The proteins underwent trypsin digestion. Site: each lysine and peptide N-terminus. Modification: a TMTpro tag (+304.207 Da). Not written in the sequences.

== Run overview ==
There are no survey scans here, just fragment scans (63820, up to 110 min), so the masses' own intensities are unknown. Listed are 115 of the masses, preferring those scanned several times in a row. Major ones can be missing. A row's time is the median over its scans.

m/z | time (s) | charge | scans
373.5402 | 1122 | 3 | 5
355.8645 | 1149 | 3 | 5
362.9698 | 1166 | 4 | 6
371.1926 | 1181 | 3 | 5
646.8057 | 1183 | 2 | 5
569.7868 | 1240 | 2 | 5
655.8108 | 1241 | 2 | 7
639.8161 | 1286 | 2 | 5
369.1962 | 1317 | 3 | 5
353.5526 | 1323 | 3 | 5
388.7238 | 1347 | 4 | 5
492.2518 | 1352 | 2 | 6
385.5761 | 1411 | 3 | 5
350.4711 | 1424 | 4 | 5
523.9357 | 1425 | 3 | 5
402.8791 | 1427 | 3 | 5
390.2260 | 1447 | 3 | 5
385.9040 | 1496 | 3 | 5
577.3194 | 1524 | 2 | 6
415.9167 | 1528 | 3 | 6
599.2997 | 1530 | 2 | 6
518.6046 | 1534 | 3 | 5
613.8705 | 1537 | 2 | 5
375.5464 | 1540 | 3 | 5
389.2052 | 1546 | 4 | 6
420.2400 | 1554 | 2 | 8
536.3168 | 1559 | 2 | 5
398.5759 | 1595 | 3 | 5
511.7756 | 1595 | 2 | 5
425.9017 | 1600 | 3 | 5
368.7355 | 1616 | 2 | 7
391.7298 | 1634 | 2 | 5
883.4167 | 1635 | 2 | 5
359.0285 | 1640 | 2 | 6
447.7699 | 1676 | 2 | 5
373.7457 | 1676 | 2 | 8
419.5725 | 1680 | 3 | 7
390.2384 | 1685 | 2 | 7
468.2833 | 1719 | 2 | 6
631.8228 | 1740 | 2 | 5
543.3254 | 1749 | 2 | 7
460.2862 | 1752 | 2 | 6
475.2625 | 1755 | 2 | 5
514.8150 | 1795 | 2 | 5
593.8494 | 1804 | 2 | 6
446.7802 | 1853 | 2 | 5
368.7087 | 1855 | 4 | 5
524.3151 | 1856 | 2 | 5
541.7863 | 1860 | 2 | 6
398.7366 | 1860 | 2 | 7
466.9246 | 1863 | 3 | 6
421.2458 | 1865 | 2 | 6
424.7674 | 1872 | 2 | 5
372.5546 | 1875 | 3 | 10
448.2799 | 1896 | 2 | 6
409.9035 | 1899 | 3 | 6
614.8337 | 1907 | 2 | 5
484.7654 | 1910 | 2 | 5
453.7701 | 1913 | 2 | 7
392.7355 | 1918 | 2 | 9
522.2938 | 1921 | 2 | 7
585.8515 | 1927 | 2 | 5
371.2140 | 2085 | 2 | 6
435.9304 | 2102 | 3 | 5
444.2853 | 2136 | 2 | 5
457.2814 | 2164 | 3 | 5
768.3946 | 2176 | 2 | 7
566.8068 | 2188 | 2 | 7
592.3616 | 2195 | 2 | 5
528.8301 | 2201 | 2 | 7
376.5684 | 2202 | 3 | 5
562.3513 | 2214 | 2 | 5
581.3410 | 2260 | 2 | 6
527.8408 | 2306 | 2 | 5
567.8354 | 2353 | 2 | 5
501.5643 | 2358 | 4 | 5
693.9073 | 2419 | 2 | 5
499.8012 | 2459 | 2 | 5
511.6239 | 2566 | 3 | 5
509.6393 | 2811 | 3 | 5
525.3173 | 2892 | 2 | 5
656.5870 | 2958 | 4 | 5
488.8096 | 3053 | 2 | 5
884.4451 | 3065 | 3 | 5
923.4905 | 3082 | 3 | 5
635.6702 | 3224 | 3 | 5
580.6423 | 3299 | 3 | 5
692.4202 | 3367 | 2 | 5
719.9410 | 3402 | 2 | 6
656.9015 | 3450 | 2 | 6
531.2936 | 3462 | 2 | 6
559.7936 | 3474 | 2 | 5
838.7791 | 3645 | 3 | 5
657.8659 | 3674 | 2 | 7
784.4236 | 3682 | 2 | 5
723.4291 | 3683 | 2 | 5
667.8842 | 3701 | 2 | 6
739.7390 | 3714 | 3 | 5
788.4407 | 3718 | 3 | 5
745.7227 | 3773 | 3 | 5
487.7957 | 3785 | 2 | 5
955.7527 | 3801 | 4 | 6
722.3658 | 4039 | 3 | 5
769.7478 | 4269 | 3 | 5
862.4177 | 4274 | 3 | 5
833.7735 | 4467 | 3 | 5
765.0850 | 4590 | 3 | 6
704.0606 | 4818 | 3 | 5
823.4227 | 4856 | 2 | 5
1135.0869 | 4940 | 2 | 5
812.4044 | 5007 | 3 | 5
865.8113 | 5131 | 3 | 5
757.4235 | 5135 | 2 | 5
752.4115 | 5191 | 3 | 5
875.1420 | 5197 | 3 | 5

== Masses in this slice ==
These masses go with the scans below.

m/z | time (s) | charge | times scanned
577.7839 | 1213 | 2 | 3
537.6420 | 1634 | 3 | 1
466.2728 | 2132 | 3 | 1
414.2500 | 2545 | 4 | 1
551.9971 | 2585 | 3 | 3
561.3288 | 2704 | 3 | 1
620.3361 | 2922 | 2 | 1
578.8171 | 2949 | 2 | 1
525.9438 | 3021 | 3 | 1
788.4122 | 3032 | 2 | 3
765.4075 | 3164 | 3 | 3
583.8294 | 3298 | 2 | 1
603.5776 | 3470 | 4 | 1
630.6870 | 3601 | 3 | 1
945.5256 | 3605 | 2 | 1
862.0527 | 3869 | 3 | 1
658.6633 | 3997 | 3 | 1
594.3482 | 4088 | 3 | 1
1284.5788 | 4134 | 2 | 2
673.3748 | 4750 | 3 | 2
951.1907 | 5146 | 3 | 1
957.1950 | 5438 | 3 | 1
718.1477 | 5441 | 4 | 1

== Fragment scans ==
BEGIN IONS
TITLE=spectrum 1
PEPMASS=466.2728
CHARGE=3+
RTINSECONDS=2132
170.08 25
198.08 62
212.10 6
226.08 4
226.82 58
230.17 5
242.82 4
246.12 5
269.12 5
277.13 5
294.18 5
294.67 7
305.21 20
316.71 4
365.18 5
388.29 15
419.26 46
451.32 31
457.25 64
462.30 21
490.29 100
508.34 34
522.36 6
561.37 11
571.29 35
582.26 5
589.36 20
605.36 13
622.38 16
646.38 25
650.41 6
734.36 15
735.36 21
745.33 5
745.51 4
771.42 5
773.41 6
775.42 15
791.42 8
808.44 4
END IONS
Identified fragments: 305.21 [tag ion], 419.26 [b(1)], 451.32 [y(1)], 462.30 [a(2)], 490.29 [b(2)], 508.34 [y(2)], 561.37 [a(3)], 589.36 [b(3)], 605.36 [y(3)-NH3], 622.38 [y(3)], 646.38 [b(4)], 775.42 [b(5)], 791.42 [y(5)-NH3], 808.44 [y(5)]
Proposed peptide: NAVGENGK
Estimated confidence: 99%

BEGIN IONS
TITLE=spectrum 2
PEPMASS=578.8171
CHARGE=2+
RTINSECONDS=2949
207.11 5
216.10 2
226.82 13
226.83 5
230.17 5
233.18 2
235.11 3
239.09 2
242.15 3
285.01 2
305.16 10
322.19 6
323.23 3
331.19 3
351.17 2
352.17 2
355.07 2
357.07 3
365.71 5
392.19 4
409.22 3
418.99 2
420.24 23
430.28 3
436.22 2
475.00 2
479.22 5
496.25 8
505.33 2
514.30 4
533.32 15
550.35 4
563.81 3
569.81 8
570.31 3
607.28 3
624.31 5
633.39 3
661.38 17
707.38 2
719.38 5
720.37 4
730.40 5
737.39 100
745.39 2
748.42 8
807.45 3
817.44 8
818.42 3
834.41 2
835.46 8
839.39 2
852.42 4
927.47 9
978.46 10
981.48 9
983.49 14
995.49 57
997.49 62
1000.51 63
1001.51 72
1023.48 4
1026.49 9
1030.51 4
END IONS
Identified fragments: 305.16 [y(2)-NH3], 322.19 [y(2)], 392.19 [y(3)-NH3], 409.22 [y(3)], 420.24 [b(1)], 479.22 [y(4)-NH3], 496.25 [y(4)], 505.33 [a(2)], 533.32 [b(2)], 569.81 [precursor-H2O^2], 570.31 [precursor-NH3^2], 607.28 [y(5)-NH3], 624.31 [y(5)], 633.39 [a(3)], 661.38 [b(3)], 719.38 [y(6)-H2O], 720.37 [y(6)-NH3], 730.40 [b(4)-H2O], 737.39 [y(6)], 748.42 [b(4)], 817.44 [b(5)-H2O], 818.42 [b(5)-NH3]
Proposed peptide: DLQSSFR
Estimated confidence: 99%

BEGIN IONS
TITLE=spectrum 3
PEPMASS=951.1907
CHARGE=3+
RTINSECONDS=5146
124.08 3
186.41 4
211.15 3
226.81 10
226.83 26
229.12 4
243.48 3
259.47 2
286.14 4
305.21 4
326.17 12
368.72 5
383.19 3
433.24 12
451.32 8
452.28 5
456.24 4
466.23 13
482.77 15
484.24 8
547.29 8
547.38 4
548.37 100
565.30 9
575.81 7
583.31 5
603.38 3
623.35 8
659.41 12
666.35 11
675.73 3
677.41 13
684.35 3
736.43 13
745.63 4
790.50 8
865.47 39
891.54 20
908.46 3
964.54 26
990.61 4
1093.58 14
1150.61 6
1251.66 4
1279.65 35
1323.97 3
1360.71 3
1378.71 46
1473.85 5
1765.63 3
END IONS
Identified fragments: 211.15 [internal PL], 229.12 [internal EV], 286.14 [internal VEG], 305.21 [tag ion], 326.17 [internal EVP], 383.19 [internal GEVP], 451.32 [y(1)], 452.28 [b(1)], 456.24 [internal NLEV], 484.24 [internal PLDGT], 548.37 [y(2)], 583.31 [internal PLDGTV], 623.35 [b(3)], 659.41 [y(3)-H2O], 677.41 [y(3)], 736.43 [b(4)], 790.50 [y(4)], 865.47 [b(5)], 891.54 [y(5)], 964.54 [b(6)], 990.61 [y(6)], 1093.58 [b(7)], 1150.61 [b(8)], 1279.65 [b(9)], 1360.71 [b(10)-H2O], 1378.71 [b(10)], 1473.85 [y(11)]
Proposed peptide: FGNLEVEGEVPLDGTVTLEPK
Estimated confidence: 99%

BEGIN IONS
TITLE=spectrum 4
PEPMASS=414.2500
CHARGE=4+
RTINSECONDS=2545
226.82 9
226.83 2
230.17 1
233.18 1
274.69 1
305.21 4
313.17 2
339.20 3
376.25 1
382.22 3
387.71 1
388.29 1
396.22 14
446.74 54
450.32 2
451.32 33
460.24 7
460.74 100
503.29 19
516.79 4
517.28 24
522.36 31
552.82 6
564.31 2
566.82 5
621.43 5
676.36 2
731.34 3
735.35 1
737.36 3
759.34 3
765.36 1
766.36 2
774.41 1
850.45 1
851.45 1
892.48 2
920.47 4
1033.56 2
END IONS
Identified fragments: 305.21 [tag ion], 339.20 [b(3)^2], 387.71 [b(4)-NH3^2], 396.22 [b(4)^2], 451.32 [y(1)], 460.74 [b(5)^2], 517.28 [b(6)^2], 522.36 [y(2)], 566.82 [b(7)^2], 621.43 [y(3)], 774.41 [b(4)-NH3], 892.48 [a(5)], 920.47 [b(5)], 1033.56 [b(6)]
Proposed peptide: TRDNEIVAK
Estimated confidence: 99%

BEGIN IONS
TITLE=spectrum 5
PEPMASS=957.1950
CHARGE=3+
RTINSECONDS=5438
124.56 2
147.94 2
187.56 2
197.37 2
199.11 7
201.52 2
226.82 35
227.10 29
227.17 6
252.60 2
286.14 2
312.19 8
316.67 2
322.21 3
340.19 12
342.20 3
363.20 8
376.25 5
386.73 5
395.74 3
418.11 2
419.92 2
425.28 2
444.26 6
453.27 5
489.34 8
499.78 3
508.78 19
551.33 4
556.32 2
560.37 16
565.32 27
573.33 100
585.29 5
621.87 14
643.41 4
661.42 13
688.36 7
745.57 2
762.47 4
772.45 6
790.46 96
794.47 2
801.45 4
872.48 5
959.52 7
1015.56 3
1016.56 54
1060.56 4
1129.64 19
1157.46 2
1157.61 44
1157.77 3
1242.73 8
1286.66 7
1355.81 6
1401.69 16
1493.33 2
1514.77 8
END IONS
Identified fragments: 199.11 [internal PT], 227.10 [internal EP], 227.17 [internal IL], 286.14 [internal PTS], 340.19 [internal PEI], 342.20 [internal LLD], 363.20 [y(3)], 376.25 [b(1)], 453.27 [internal PEIL], 489.34 [b(2)], 556.32 [y(5)-NH3], 560.37 [b(3)], 573.33 [y(5)], 585.29 [internal PTSALD], 643.41 [b(4)-H2O], 661.42 [b(4)], 688.36 [y(6)], 762.47 [a(5)], 772.45 [b(5)-H2O], 790.46 [b(5)], 801.45 [y(7)], 872.48 [y(8)], 959.52 [y(9)], 1016.56 [b(7)], 1060.56 [y(10)], 1129.64 [b(8)], 1157.61 [y(11)], 1242.73 [b(9)], 1286.66 [y(12)], 1355.81 [b(10)], 1401.69 [y(13)], 1514.77 [y(14)]
Proposed peptide: ALATEPEILLLDEPTSALDPISTR
Estimated confidence: 99%

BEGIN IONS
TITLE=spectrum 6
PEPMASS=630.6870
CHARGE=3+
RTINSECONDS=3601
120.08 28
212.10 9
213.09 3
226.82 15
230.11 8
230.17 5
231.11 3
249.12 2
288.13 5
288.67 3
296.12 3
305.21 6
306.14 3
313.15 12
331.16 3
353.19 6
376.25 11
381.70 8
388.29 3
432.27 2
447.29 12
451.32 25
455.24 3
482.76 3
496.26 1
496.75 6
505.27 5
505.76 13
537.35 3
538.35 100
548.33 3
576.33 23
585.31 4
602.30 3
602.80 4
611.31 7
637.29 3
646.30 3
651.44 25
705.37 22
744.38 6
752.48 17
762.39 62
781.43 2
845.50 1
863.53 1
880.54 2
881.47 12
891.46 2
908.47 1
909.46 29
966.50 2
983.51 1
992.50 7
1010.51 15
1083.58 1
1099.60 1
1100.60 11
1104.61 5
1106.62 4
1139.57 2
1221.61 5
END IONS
Identified fragments: 120.08 [immonium F], 212.10 [internal TQ-H2O], 230.11 [internal TQ], 231.11 [internal FT-H2O], 249.12 [internal FT], 288.13 [internal GFT-H2O], 305.21 [tag ion], 306.14 [internal GFT], 313.15 [internal TQT-H2O], 331.16 [internal TQT], 376.25 [b(1)], 447.29 [b(2)], 451.32 [y(1)], 538.35 [y(2)], 548.33 [a(3)], 576.33 [b(3)], 651.44 [y(3)], 705.37 [b(4)], 744.38 [b(5)-H2O], 752.48 [y(4)], 762.39 [b(5)], 880.54 [y(5)], 881.47 [a(6)], 891.46 [b(6)-H2O], 909.46 [b(6)], 992.50 [b(7)-H2O], 1010.51 [b(7)], 1221.61 [b(9)-H2O]
Proposed peptide: AAEEGFTQTISK
Estimated confidence: 99%

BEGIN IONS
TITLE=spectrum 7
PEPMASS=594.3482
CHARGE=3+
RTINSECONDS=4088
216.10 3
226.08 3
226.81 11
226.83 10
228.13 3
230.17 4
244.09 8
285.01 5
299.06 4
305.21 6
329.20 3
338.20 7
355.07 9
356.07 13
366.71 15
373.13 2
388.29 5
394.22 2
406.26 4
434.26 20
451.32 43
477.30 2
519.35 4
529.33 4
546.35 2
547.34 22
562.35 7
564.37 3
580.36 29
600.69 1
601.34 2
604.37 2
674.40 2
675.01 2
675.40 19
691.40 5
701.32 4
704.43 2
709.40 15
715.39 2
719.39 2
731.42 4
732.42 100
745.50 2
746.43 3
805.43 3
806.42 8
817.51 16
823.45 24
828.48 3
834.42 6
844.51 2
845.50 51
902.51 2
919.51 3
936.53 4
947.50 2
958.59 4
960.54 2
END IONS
Identified fragments: 216.10 [internal NE-CO], 226.08 [internal NE-H2O], 228.13 [internal IN], 244.09 [internal NE], 305.21 [tag ion], 373.13 [internal NEE], 406.26 [a(1)], 434.26 [b(1)], 451.32 [y(1)], 519.35 [a(2)], 529.33 [b(2)-H2O], 547.34 [b(2)], 562.35 [y(2)-H2O], 580.36 [y(2)], 674.40 [y(9)^2], 675.40 [b(3)], 691.40 [y(3)-H2O], 704.43 [a(4)], 709.40 [y(3)], 715.39 [b(4)-NH3], 732.42 [b(4)], 806.42 [y(4)-NH3], 817.51 [a(5)], 823.45 [y(4)], 828.48 [b(5)-NH3], 845.50 [b(5)], 919.51 [y(5)-NH3], 936.53 [y(5)], 958.59 [b(6)]
Proposed peptide: EIQGLINEEK
Estimated confidence: 99%

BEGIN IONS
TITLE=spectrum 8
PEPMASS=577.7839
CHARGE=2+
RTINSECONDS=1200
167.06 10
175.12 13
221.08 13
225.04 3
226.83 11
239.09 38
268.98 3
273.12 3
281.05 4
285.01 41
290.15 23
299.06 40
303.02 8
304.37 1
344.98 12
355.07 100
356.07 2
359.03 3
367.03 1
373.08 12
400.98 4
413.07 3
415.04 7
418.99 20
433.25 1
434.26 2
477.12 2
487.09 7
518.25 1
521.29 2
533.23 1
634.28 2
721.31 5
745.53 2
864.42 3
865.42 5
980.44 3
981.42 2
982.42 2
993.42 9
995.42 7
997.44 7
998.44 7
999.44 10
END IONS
Identified fragments: 175.12 [y(1)], 273.12 [y(2)-NH3], 290.15 [y(2)], 434.26 [b(1)], 521.29 [b(2)], 533.23 [y(5)], 634.28 [y(6)], 721.31 [y(7)], 865.42 [b(6)], 980.44 [b(7)]
Proposed peptide: ESTAGDDR
Estimated confidence: 90%

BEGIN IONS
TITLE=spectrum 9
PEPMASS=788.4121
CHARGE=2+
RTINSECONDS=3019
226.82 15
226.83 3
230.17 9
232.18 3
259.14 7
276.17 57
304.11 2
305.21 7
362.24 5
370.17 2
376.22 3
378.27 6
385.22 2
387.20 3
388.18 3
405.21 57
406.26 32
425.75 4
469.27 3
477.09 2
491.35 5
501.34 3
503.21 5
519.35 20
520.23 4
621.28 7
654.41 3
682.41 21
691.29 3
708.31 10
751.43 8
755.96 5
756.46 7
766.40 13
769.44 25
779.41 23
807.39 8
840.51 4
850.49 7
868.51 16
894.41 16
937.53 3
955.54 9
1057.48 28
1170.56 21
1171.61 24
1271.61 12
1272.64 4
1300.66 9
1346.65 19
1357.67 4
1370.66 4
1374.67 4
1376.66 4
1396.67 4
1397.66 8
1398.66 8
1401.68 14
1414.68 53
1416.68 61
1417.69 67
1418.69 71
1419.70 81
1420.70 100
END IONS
Identified fragments: 259.14 [y(2)-NH3], 276.17 [y(2)], 304.11 [internal STD], 305.21 [tag ion], 378.27 [a(1)], 387.20 [y(3)-H2O], 388.18 [y(3)-NH3], 405.21 [y(3)], 406.26 [b(1)], 491.35 [a(2)], 501.34 [b(2)-H2O], 503.21 [y(4)-NH3], 519.35 [b(2)], 520.23 [y(4)], 621.28 [y(5)], 654.41 [a(3)], 682.41 [b(3)], 691.29 [y(6)-NH3], 708.31 [y(6)], 751.43 [b(4)-H2O], 769.44 [b(4)], 779.41 [precursor-H2O^2], 807.39 [y(7)], 840.51 [a(5)], 850.49 [b(5)-H2O], 868.51 [b(5)], 894.41 [y(8)], 937.53 [b(6)-H2O], 955.54 [b(6)], 1057.48 [y(9)], 1170.56 [y(10)], 1171.61 [b(8)], 1300.66 [b(9)]
Proposed peptide: TIYSVSTDETR
Estimated confidence: 99%

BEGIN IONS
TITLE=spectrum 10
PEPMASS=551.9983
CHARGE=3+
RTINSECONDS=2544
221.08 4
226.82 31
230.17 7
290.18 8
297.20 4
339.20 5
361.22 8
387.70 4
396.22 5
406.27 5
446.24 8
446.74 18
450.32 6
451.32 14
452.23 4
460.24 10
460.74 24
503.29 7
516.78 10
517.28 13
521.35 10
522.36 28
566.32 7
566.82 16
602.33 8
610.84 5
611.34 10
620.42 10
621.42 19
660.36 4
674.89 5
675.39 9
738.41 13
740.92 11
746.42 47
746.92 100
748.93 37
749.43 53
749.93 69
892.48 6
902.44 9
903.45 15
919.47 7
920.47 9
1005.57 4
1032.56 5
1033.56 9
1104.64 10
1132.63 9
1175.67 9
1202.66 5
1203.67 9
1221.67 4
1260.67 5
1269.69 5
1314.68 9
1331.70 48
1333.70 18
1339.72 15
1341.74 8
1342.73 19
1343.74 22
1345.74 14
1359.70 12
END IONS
The same neutral mass as scan 4, at another charge and at about the same time. Recurring here: that scan's b(5), b(5)^2, b(6), b(6)^2, b(7)^2, y(1), y(2) and y(3).
Identified fragments: 339.20 [b(3)^2], 387.70 [b(4)-NH3^2], 396.22 [b(4)^2], 406.27 [b(1)], 451.32 [y(1)], 452.23 [b(5)-NH3^2], 460.74 [b(5)^2], 517.28 [b(6)^2], 522.36 [y(2)], 566.82 [b(7)^2], 602.33 [b(8)^2], 621.42 [y(3)], 660.36 [b(3)-NH3], 892.48 [a(5)], 903.45 [b(5)-NH3], 920.47 [b(5)], 1005.57 [a(6)], 1033.56 [b(6)], 1104.64 [a(7)], 1132.63 [b(7)], 1175.67 [a(8)], 1203.67 [b(8)]
Proposed peptide: TRDNEIVAK
Estimated confidence: 99%

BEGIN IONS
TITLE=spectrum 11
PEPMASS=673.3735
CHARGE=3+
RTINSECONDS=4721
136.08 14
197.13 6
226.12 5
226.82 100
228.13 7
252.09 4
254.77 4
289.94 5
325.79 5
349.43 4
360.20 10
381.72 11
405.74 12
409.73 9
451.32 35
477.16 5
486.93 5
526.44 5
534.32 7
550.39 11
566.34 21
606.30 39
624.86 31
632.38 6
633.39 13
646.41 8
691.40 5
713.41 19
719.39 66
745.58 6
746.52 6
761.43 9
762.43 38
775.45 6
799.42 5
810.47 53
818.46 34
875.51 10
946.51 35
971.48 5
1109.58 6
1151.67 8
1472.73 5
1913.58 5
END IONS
Identified fragments: 136.08 [immonium Y], 197.13 [internal VP], 228.13 [internal VQ], 405.74 [y(4)^2], 451.32 [y(1)], 566.34 [y(2)], 606.30 [b(3)], 691.40 [a(4)], 713.41 [y(3)], 719.39 [b(4)], 762.43 [y(10)-H2O^2], 810.47 [y(4)], 818.46 [b(5)], 946.51 [b(6)], 1109.58 [b(7)]
Proposed peptide: DGEIVQYVPFDK
Estimated confidence: 99%

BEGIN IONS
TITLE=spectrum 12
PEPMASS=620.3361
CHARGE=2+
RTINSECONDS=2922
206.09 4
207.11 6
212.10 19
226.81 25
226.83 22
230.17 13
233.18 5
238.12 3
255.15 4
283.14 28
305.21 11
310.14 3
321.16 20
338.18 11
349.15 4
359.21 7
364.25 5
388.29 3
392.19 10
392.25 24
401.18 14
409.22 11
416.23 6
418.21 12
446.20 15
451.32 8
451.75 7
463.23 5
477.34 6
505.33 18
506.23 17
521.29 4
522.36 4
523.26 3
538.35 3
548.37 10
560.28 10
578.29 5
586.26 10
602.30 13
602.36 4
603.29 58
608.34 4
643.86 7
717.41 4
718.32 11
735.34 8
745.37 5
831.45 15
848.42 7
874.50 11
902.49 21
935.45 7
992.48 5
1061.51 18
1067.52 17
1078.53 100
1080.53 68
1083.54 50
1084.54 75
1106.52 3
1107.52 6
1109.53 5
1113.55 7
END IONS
Identified fragments: 283.14 [internal PNA], 305.21 [tag ion], 321.16 [y(2)-NH3], 338.18 [y(2)], 349.15 [internal NAY], 364.25 [a(1)], 392.19 [y(3)-NH3], 392.25 [b(1)], 409.22 [y(3)], 446.20 [internal PNAY], 477.34 [a(2)], 505.33 [b(2)], 506.23 [y(4)-NH3], 523.26 [y(4)], 603.29 [y(5)-NH3], 717.41 [b(4)], 718.32 [y(6)-NH3], 735.34 [y(6)], 831.45 [b(5)], 848.42 [y(7)], 874.50 [a(6)], 902.49 [b(6)]
Proposed peptide: SLDPNAYR
Estimated confidence: 99%

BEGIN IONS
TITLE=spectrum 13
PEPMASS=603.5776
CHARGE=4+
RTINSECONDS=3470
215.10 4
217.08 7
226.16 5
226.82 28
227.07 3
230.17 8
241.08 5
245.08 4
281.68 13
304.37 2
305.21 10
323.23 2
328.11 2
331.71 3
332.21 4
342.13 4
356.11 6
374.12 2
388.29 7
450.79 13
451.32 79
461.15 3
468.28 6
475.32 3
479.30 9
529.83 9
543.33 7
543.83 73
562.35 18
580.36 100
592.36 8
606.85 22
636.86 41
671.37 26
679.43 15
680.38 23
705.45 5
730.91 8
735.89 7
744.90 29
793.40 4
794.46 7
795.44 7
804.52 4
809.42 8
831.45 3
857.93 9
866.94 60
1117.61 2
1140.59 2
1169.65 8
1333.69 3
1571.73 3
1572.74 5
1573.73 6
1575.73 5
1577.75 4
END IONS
Identified fragments: 215.10 [internal DV], 217.08 [internal SE], 226.16 [y(1)^2], 227.07 [internal ED-H2O], 245.08 [internal ED], 281.68 [y(2)-H2O^2], 305.21 [tag ion], 356.11 [internal EED-H2O], 374.12 [internal EED], 450.79 [b(2)^2], 451.32 [y(1)], 461.15 [internal SEED], 468.28 [b(1)], 479.30 [b(3)^2], 543.83 [b(4)^2], 562.35 [y(2)-H2O], 580.36 [y(2)], 636.86 [b(5)^2], 671.37 [b(6)-H2O^2], 679.43 [y(3)], 680.38 [b(6)^2], 735.89 [b(7)-H2O^2], 744.90 [b(7)^2], 794.46 [y(4)], 809.42 [b(8)^2], 857.93 [b(9)-H2O^2], 866.94 [b(9)^2]
Proposed peptide: YKGEWSEEDVEK
Estimated confidence: 99%

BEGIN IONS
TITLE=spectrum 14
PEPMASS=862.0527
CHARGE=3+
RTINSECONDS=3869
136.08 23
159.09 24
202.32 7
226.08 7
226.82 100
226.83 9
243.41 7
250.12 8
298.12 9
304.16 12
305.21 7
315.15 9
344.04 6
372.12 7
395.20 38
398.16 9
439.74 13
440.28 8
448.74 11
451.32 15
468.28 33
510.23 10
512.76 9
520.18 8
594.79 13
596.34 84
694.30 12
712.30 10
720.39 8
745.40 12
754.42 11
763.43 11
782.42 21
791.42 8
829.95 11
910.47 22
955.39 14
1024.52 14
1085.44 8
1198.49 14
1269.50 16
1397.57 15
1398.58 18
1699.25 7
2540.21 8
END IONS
Identified fragments: 136.08 [immonium Y], 159.09 [immonium W], 305.21 [tag ion], 315.15 [internal QW], 395.20 [y(3)], 440.28 [a(1)], 468.28 [b(1)], 510.23 [y(4)], 596.34 [b(2)], 694.30 [y(5)-H2O], 712.30 [y(5)], 754.42 [a(3)], 782.42 [b(3)], 910.47 [b(4)], 955.39 [y(7)], 1024.52 [b(5)], 1198.49 [y(9)], 1269.50 [y(10)], 1397.57 [y(12)], 1398.58 [y(12)+i]
Proposed peptide: YQWQNYGAANENEW[+15.9949]DGYR
Estimated confidence: 90%

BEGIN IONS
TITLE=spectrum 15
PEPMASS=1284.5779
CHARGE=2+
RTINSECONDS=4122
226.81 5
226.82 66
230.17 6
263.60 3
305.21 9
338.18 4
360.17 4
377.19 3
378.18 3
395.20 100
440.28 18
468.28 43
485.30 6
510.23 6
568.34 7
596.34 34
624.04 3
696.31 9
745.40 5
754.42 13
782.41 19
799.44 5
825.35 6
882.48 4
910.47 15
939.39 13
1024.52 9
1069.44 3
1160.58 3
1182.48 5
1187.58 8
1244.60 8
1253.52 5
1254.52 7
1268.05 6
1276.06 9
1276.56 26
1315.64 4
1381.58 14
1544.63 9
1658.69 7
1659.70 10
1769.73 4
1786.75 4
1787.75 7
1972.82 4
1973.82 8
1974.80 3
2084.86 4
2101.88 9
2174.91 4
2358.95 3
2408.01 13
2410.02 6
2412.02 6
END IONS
Relative to scan 14, this peptide measures about 16.00 Da lighter. Recurring here: scan 14's b(1), b(2), b(3), b(4), b(5), y(3) and y(4). Shifted by that mass: scan 14's y(5) to 696.31, y(7) to 939.39, y(9) to 1182.48, y(10) to 1253.52, y(12) to 1381.58.
Identified fragments: 305.21 [tag ion], 338.18 [y(2)], 377.19 [y(3)-H2O], 378.18 [y(3)-NH3], 395.20 [y(3)], 440.28 [a(1)], 468.28 [b(1)], 510.23 [y(4)], 568.34 [a(2)], 596.34 [b(2)], 696.31 [y(5)], 754.42 [a(3)], 782.41 [b(3)], 825.35 [y(6)], 882.48 [a(4)], 910.47 [b(4)], 939.39 [y(7)], 1024.52 [b(5)], 1182.48 [y(9)], 1187.58 [b(6)], 1244.60 [b(7)], 1253.52 [y(10)], 1254.52 [y(10)+i], 1276.06 [precursor-NH3^2], 1315.64 [b(8)], 1381.58 [y(12)], 1544.63 [y(13)], 1658.69 [y(14)], 1659.70 [y(14)+i], 1769.73 [y(15)-NH3], 1786.75 [y(15)], 1787.75 [y(15)+i], 1972.82 [y(16)], 1973.82 [y(16)+i]
Proposed peptide: YQWQNYGAANENEWDGYR
Estimated confidence: 99%

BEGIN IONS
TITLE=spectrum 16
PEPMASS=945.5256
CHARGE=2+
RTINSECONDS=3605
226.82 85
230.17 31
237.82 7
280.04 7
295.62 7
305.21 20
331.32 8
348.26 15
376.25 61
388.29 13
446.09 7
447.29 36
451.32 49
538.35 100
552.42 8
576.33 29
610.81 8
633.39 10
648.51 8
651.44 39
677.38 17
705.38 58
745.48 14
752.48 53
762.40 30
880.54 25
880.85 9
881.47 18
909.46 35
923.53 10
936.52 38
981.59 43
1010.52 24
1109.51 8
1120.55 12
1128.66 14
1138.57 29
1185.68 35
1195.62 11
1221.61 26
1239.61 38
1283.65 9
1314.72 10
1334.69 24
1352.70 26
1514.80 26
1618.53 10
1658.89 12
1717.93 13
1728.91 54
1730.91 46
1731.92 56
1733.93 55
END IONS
Same neutral mass as scan 6, at another charge and at about the same time. The peaks in common include that scan's b(5), b(6), b(7), y(1), y(2), y(3), y(4) and y(5).
Identified fragments: 305.21 [tag ion], 348.26 [a(1)], 376.25 [b(1)], 447.29 [b(2)], 451.32 [y(1)], 538.35 [y(2)], 576.33 [b(3)], 651.44 [y(3)], 677.38 [a(4)], 705.38 [b(4)], 752.48 [y(4)], 762.40 [b(5)], 880.54 [y(5)], 881.47 [a(6)], 909.46 [b(6)], 936.52 [precursor-H2O^2], 981.59 [y(6)], 1010.52 [b(7)], 1120.55 [b(8)-H2O], 1128.66 [y(7)], 1138.57 [b(8)], 1185.68 [y(8)], 1221.61 [b(9)-H2O], 1239.61 [b(9)], 1314.72 [y(9)], 1334.69 [b(10)-H2O], 1352.70 [b(10)], 1514.80 [y(11)]
Proposed peptide: AAEEGFTQTISK
Estimated confidence: 99%

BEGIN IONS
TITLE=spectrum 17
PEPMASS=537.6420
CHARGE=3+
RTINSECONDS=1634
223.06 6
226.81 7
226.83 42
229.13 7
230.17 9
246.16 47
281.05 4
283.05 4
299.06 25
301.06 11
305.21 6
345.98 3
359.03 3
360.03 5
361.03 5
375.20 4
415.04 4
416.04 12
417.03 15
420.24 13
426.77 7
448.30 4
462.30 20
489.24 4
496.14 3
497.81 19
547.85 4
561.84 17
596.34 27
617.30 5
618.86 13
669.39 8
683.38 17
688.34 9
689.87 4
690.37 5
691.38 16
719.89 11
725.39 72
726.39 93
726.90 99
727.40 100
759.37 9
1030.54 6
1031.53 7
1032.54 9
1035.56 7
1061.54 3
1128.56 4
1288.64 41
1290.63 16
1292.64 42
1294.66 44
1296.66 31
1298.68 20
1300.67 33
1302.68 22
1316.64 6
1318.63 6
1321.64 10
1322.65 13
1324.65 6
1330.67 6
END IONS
Identified fragments: 229.13 [y(2)-NH3], 246.16 [y(2)], 305.21 [tag ion], 375.20 [y(3)], 420.24 [b(1)], 426.77 [b(2)^2], 462.30 [b(3)^2], 489.24 [y(4)], 497.81 [b(4)^2], 561.84 [b(5)^2], 596.34 [y(8)^2], 617.30 [y(5)], 618.86 [b(6)^2], 683.38 [b(7)^2], 688.34 [y(6)], 759.37 [y(7)]
Proposed peptide: DKAAQNEAR
Estimated confidence: 99%

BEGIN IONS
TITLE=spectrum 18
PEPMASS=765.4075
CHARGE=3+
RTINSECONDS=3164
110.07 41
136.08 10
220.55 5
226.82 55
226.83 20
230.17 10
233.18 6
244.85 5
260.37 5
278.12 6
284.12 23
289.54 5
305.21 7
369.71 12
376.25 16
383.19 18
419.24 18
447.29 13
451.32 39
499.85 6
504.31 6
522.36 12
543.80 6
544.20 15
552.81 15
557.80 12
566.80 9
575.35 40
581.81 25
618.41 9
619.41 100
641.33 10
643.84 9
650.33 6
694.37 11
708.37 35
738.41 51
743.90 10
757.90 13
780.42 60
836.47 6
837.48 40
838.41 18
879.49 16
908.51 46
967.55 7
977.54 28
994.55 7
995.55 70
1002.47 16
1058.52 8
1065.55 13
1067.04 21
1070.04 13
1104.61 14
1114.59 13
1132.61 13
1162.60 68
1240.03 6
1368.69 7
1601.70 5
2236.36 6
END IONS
Identified fragments: -
Proposed peptide: unassigned

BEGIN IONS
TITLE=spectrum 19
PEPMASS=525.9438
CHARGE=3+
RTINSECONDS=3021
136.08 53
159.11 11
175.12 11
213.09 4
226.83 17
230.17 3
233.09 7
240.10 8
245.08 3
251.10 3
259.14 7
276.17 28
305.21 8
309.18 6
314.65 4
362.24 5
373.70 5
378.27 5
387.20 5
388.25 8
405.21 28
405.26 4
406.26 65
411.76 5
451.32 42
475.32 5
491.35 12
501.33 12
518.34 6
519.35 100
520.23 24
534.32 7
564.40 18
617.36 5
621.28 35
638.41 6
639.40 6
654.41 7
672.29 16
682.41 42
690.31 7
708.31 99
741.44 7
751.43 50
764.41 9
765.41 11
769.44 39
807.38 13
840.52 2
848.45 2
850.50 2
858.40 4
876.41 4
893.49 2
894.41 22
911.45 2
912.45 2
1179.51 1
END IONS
Same neutral mass as scan 9, at another charge and at about the same time. Shared peaks include scan 9's b(4), y(2), y(3), y(4), y(5), y(6), y(7) and y(8).
Identified fragments: 136.08 [immonium Y], 175.12 [y(1)], 233.09 [internal YS-H2O], 245.08 [internal DE], 251.10 [internal YS], 259.14 [y(2)-NH3], 276.17 [y(2)], 305.21 [tag ion], 378.27 [a(1)], 387.20 [y(3)-H2O], 405.21 [y(3)], 406.26 [b(1)], 491.35 [a(2)], 501.33 [b(2)-H2O], 519.35 [b(2)], 520.23 [y(4)], 621.28 [y(5)], 654.41 [a(3)], 682.41 [b(3)], 690.31 [y(6)-H2O], 708.31 [y(6)], 741.44 [a(4)], 751.43 [b(4)-H2O], 769.44 [b(4)], 807.38 [y(7)], 850.50 [b(5)-H2O], 876.41 [y(8)-H2O], 894.41 [y(8)]
Proposed peptide: TIYSVSTDETR
Estimated confidence: 99%

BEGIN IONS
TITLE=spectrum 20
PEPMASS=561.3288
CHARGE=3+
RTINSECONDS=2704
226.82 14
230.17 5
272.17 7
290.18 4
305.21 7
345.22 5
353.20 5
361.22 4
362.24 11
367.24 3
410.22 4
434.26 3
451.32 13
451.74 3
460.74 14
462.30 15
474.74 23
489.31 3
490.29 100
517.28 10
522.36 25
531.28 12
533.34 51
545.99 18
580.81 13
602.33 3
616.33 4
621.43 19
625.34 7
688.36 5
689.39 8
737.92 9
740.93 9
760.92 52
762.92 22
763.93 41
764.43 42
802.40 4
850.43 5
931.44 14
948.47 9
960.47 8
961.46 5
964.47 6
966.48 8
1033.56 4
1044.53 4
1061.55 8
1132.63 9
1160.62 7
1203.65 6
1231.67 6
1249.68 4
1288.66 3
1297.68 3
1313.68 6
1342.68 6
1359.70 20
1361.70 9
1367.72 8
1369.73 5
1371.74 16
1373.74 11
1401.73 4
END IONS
Compared with scan 10, the neutral mass is about 27.99 Da heavier. Shared peaks include scan 10's y(1), y(2) and y(3). Shifted by that mass, divided by the ion's charge: that scan's b(1) to 434.26, b(3)^2 to 353.20, b(4)^2 to 410.22, b(5) to 948.47, b(5)^2 to 474.74.
Identified fragments: 305.21 [tag ion], 353.20 [b(3)^2], 410.22 [b(4)^2], 434.26 [b(1)], 451.32 [y(1)], 474.74 [b(5)^2], 522.36 [y(2)], 531.28 [b(6)^2], 580.81 [b(7)^2], 616.33 [b(8)^2], 621.43 [y(3)], 688.36 [b(3)-NH3], 802.40 [b(4)-NH3], 931.44 [b(5)-NH3], 948.47 [b(5)], 1033.56 [a(6)], 1044.53 [b(6)-NH3], 1061.55 [b(6)], 1132.63 [a(7)], 1160.62 [b(7)], 1231.67 [b(8)]
Proposed peptide: T[+27.9949]RDNEIVAK
Estimated confidence: 90%

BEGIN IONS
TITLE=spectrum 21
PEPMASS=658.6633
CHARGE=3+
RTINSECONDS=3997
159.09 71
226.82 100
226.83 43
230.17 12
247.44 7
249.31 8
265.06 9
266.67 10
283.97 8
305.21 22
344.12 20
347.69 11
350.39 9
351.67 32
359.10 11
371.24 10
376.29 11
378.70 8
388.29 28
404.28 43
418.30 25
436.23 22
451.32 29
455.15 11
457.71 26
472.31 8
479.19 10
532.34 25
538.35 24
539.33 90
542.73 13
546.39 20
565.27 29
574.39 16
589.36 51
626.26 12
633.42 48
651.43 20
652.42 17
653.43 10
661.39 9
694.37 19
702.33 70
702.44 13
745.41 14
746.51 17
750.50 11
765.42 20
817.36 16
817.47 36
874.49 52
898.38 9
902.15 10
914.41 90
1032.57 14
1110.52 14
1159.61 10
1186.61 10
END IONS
Identified fragments: 159.09 [immonium W], 305.21 [tag ion], 351.67 [y(5)^2], 376.29 [a(1)], 404.28 [b(1)], 436.23 [y(3)], 457.71 [y(7)^2], 479.19 [internal PDHE], 532.34 [b(2)], 565.27 [y(4)], 589.36 [b(3)], 702.33 [y(5)], 702.44 [b(4)], 817.36 [y(6)], 817.47 [b(5)], 874.49 [b(6)], 914.41 [y(7)]
Proposed peptide: VQGLDGWPDHEFNR
Estimated confidence: 99%

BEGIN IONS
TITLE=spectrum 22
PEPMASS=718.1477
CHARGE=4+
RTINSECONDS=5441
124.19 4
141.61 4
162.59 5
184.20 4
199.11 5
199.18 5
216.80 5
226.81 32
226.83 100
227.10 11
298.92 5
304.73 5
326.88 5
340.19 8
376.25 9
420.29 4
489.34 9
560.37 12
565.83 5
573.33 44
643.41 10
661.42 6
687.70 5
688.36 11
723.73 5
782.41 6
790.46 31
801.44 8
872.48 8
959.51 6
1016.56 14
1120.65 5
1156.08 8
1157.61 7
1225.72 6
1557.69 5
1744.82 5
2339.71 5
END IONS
Same neutral mass as scan 5, in a different charge state and at about the same time. Shared peaks include that scan's b(5), b(7), y(5), y(6), y(7), y(8), y(9) and y(11).
Identified fragments: 199.11 [internal PT], 227.10 [internal EP], 340.19 [internal PEI], 376.25 [b(1)], 489.34 [b(2)], 560.37 [b(3)], 573.33 [y(5)], 643.41 [b(4)-H2O], 661.42 [b(4)], 688.36 [y(6)], 790.46 [b(5)], 801.44 [y(7)], 872.48 [y(8)], 959.51 [y(9)], 1016.56 [b(7)], 1157.61 [y(11)]
Proposed peptide: ALATEPEILLLDEPTSALDPISTR
Estimated confidence: 99%

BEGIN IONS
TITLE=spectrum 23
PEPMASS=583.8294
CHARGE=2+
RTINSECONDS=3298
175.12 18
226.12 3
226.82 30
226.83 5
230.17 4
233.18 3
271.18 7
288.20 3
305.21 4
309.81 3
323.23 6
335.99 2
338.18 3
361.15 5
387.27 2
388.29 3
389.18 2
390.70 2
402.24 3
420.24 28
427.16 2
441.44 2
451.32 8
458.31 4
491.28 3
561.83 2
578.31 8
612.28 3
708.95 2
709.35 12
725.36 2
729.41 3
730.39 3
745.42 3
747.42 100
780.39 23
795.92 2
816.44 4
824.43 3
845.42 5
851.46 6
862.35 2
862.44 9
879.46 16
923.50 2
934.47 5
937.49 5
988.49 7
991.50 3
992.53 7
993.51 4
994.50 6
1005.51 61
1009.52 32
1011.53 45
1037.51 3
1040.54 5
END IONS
Identified fragments: 175.12 [y(1)], 271.18 [y(2)-NH3], 288.20 [y(2)], 305.21 [tag ion], 361.15 [internal ASMA], 387.27 [y(3)], 389.18 [internal SMAV], 420.24 [b(1)], 458.31 [y(4)], 491.28 [b(2)], 578.31 [b(3)], 709.35 [b(4)], 729.41 [y(7)-H2O], 730.39 [y(7)-NH3], 747.42 [y(7)], 780.39 [b(5)], 851.46 [a(6)], 879.46 [b(6)], 992.53 [b(7)]
Proposed peptide: N[+0.9840]ASMAVLR
Estimated confidence: 99%

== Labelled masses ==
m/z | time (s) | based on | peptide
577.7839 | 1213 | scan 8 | ESTAGDDR
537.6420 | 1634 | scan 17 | DKAAQNEAR
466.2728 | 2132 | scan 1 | NAVGENGK
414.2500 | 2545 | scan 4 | TRDNEIVAK
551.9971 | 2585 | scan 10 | TRDNEIVAK
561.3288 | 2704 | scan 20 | T[+27.9949]RDNEIVAK
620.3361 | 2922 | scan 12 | SLDPNAYR
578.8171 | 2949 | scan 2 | DLQSSFR
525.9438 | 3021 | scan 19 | TIYSVSTDETR
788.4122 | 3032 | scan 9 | TIYSVSTDETR
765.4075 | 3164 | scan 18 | unknown
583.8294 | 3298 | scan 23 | N[+0.9840]ASMAVLR
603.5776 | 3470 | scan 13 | YKGEWSEEDVEK
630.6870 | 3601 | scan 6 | AAEEGFTQTISK
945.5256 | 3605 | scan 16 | AAEEGFTQTISK
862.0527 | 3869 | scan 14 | YQWQNYGAANENEW[+15.9949]DGYR
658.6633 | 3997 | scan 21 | VQGLDGWPDHEFNR
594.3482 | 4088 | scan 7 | EIQGLINEEK
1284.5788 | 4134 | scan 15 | YQWQNYGAANENEWDGYR
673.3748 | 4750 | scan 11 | DGEIVQYVPFDK
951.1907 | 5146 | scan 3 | FGNLEVEGEVPLDGTVTLEPK
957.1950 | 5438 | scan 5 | ALATEPEILLLDEPTSALDPISTR
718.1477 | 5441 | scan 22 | ALATEPEILLLDEPTSALDPISTR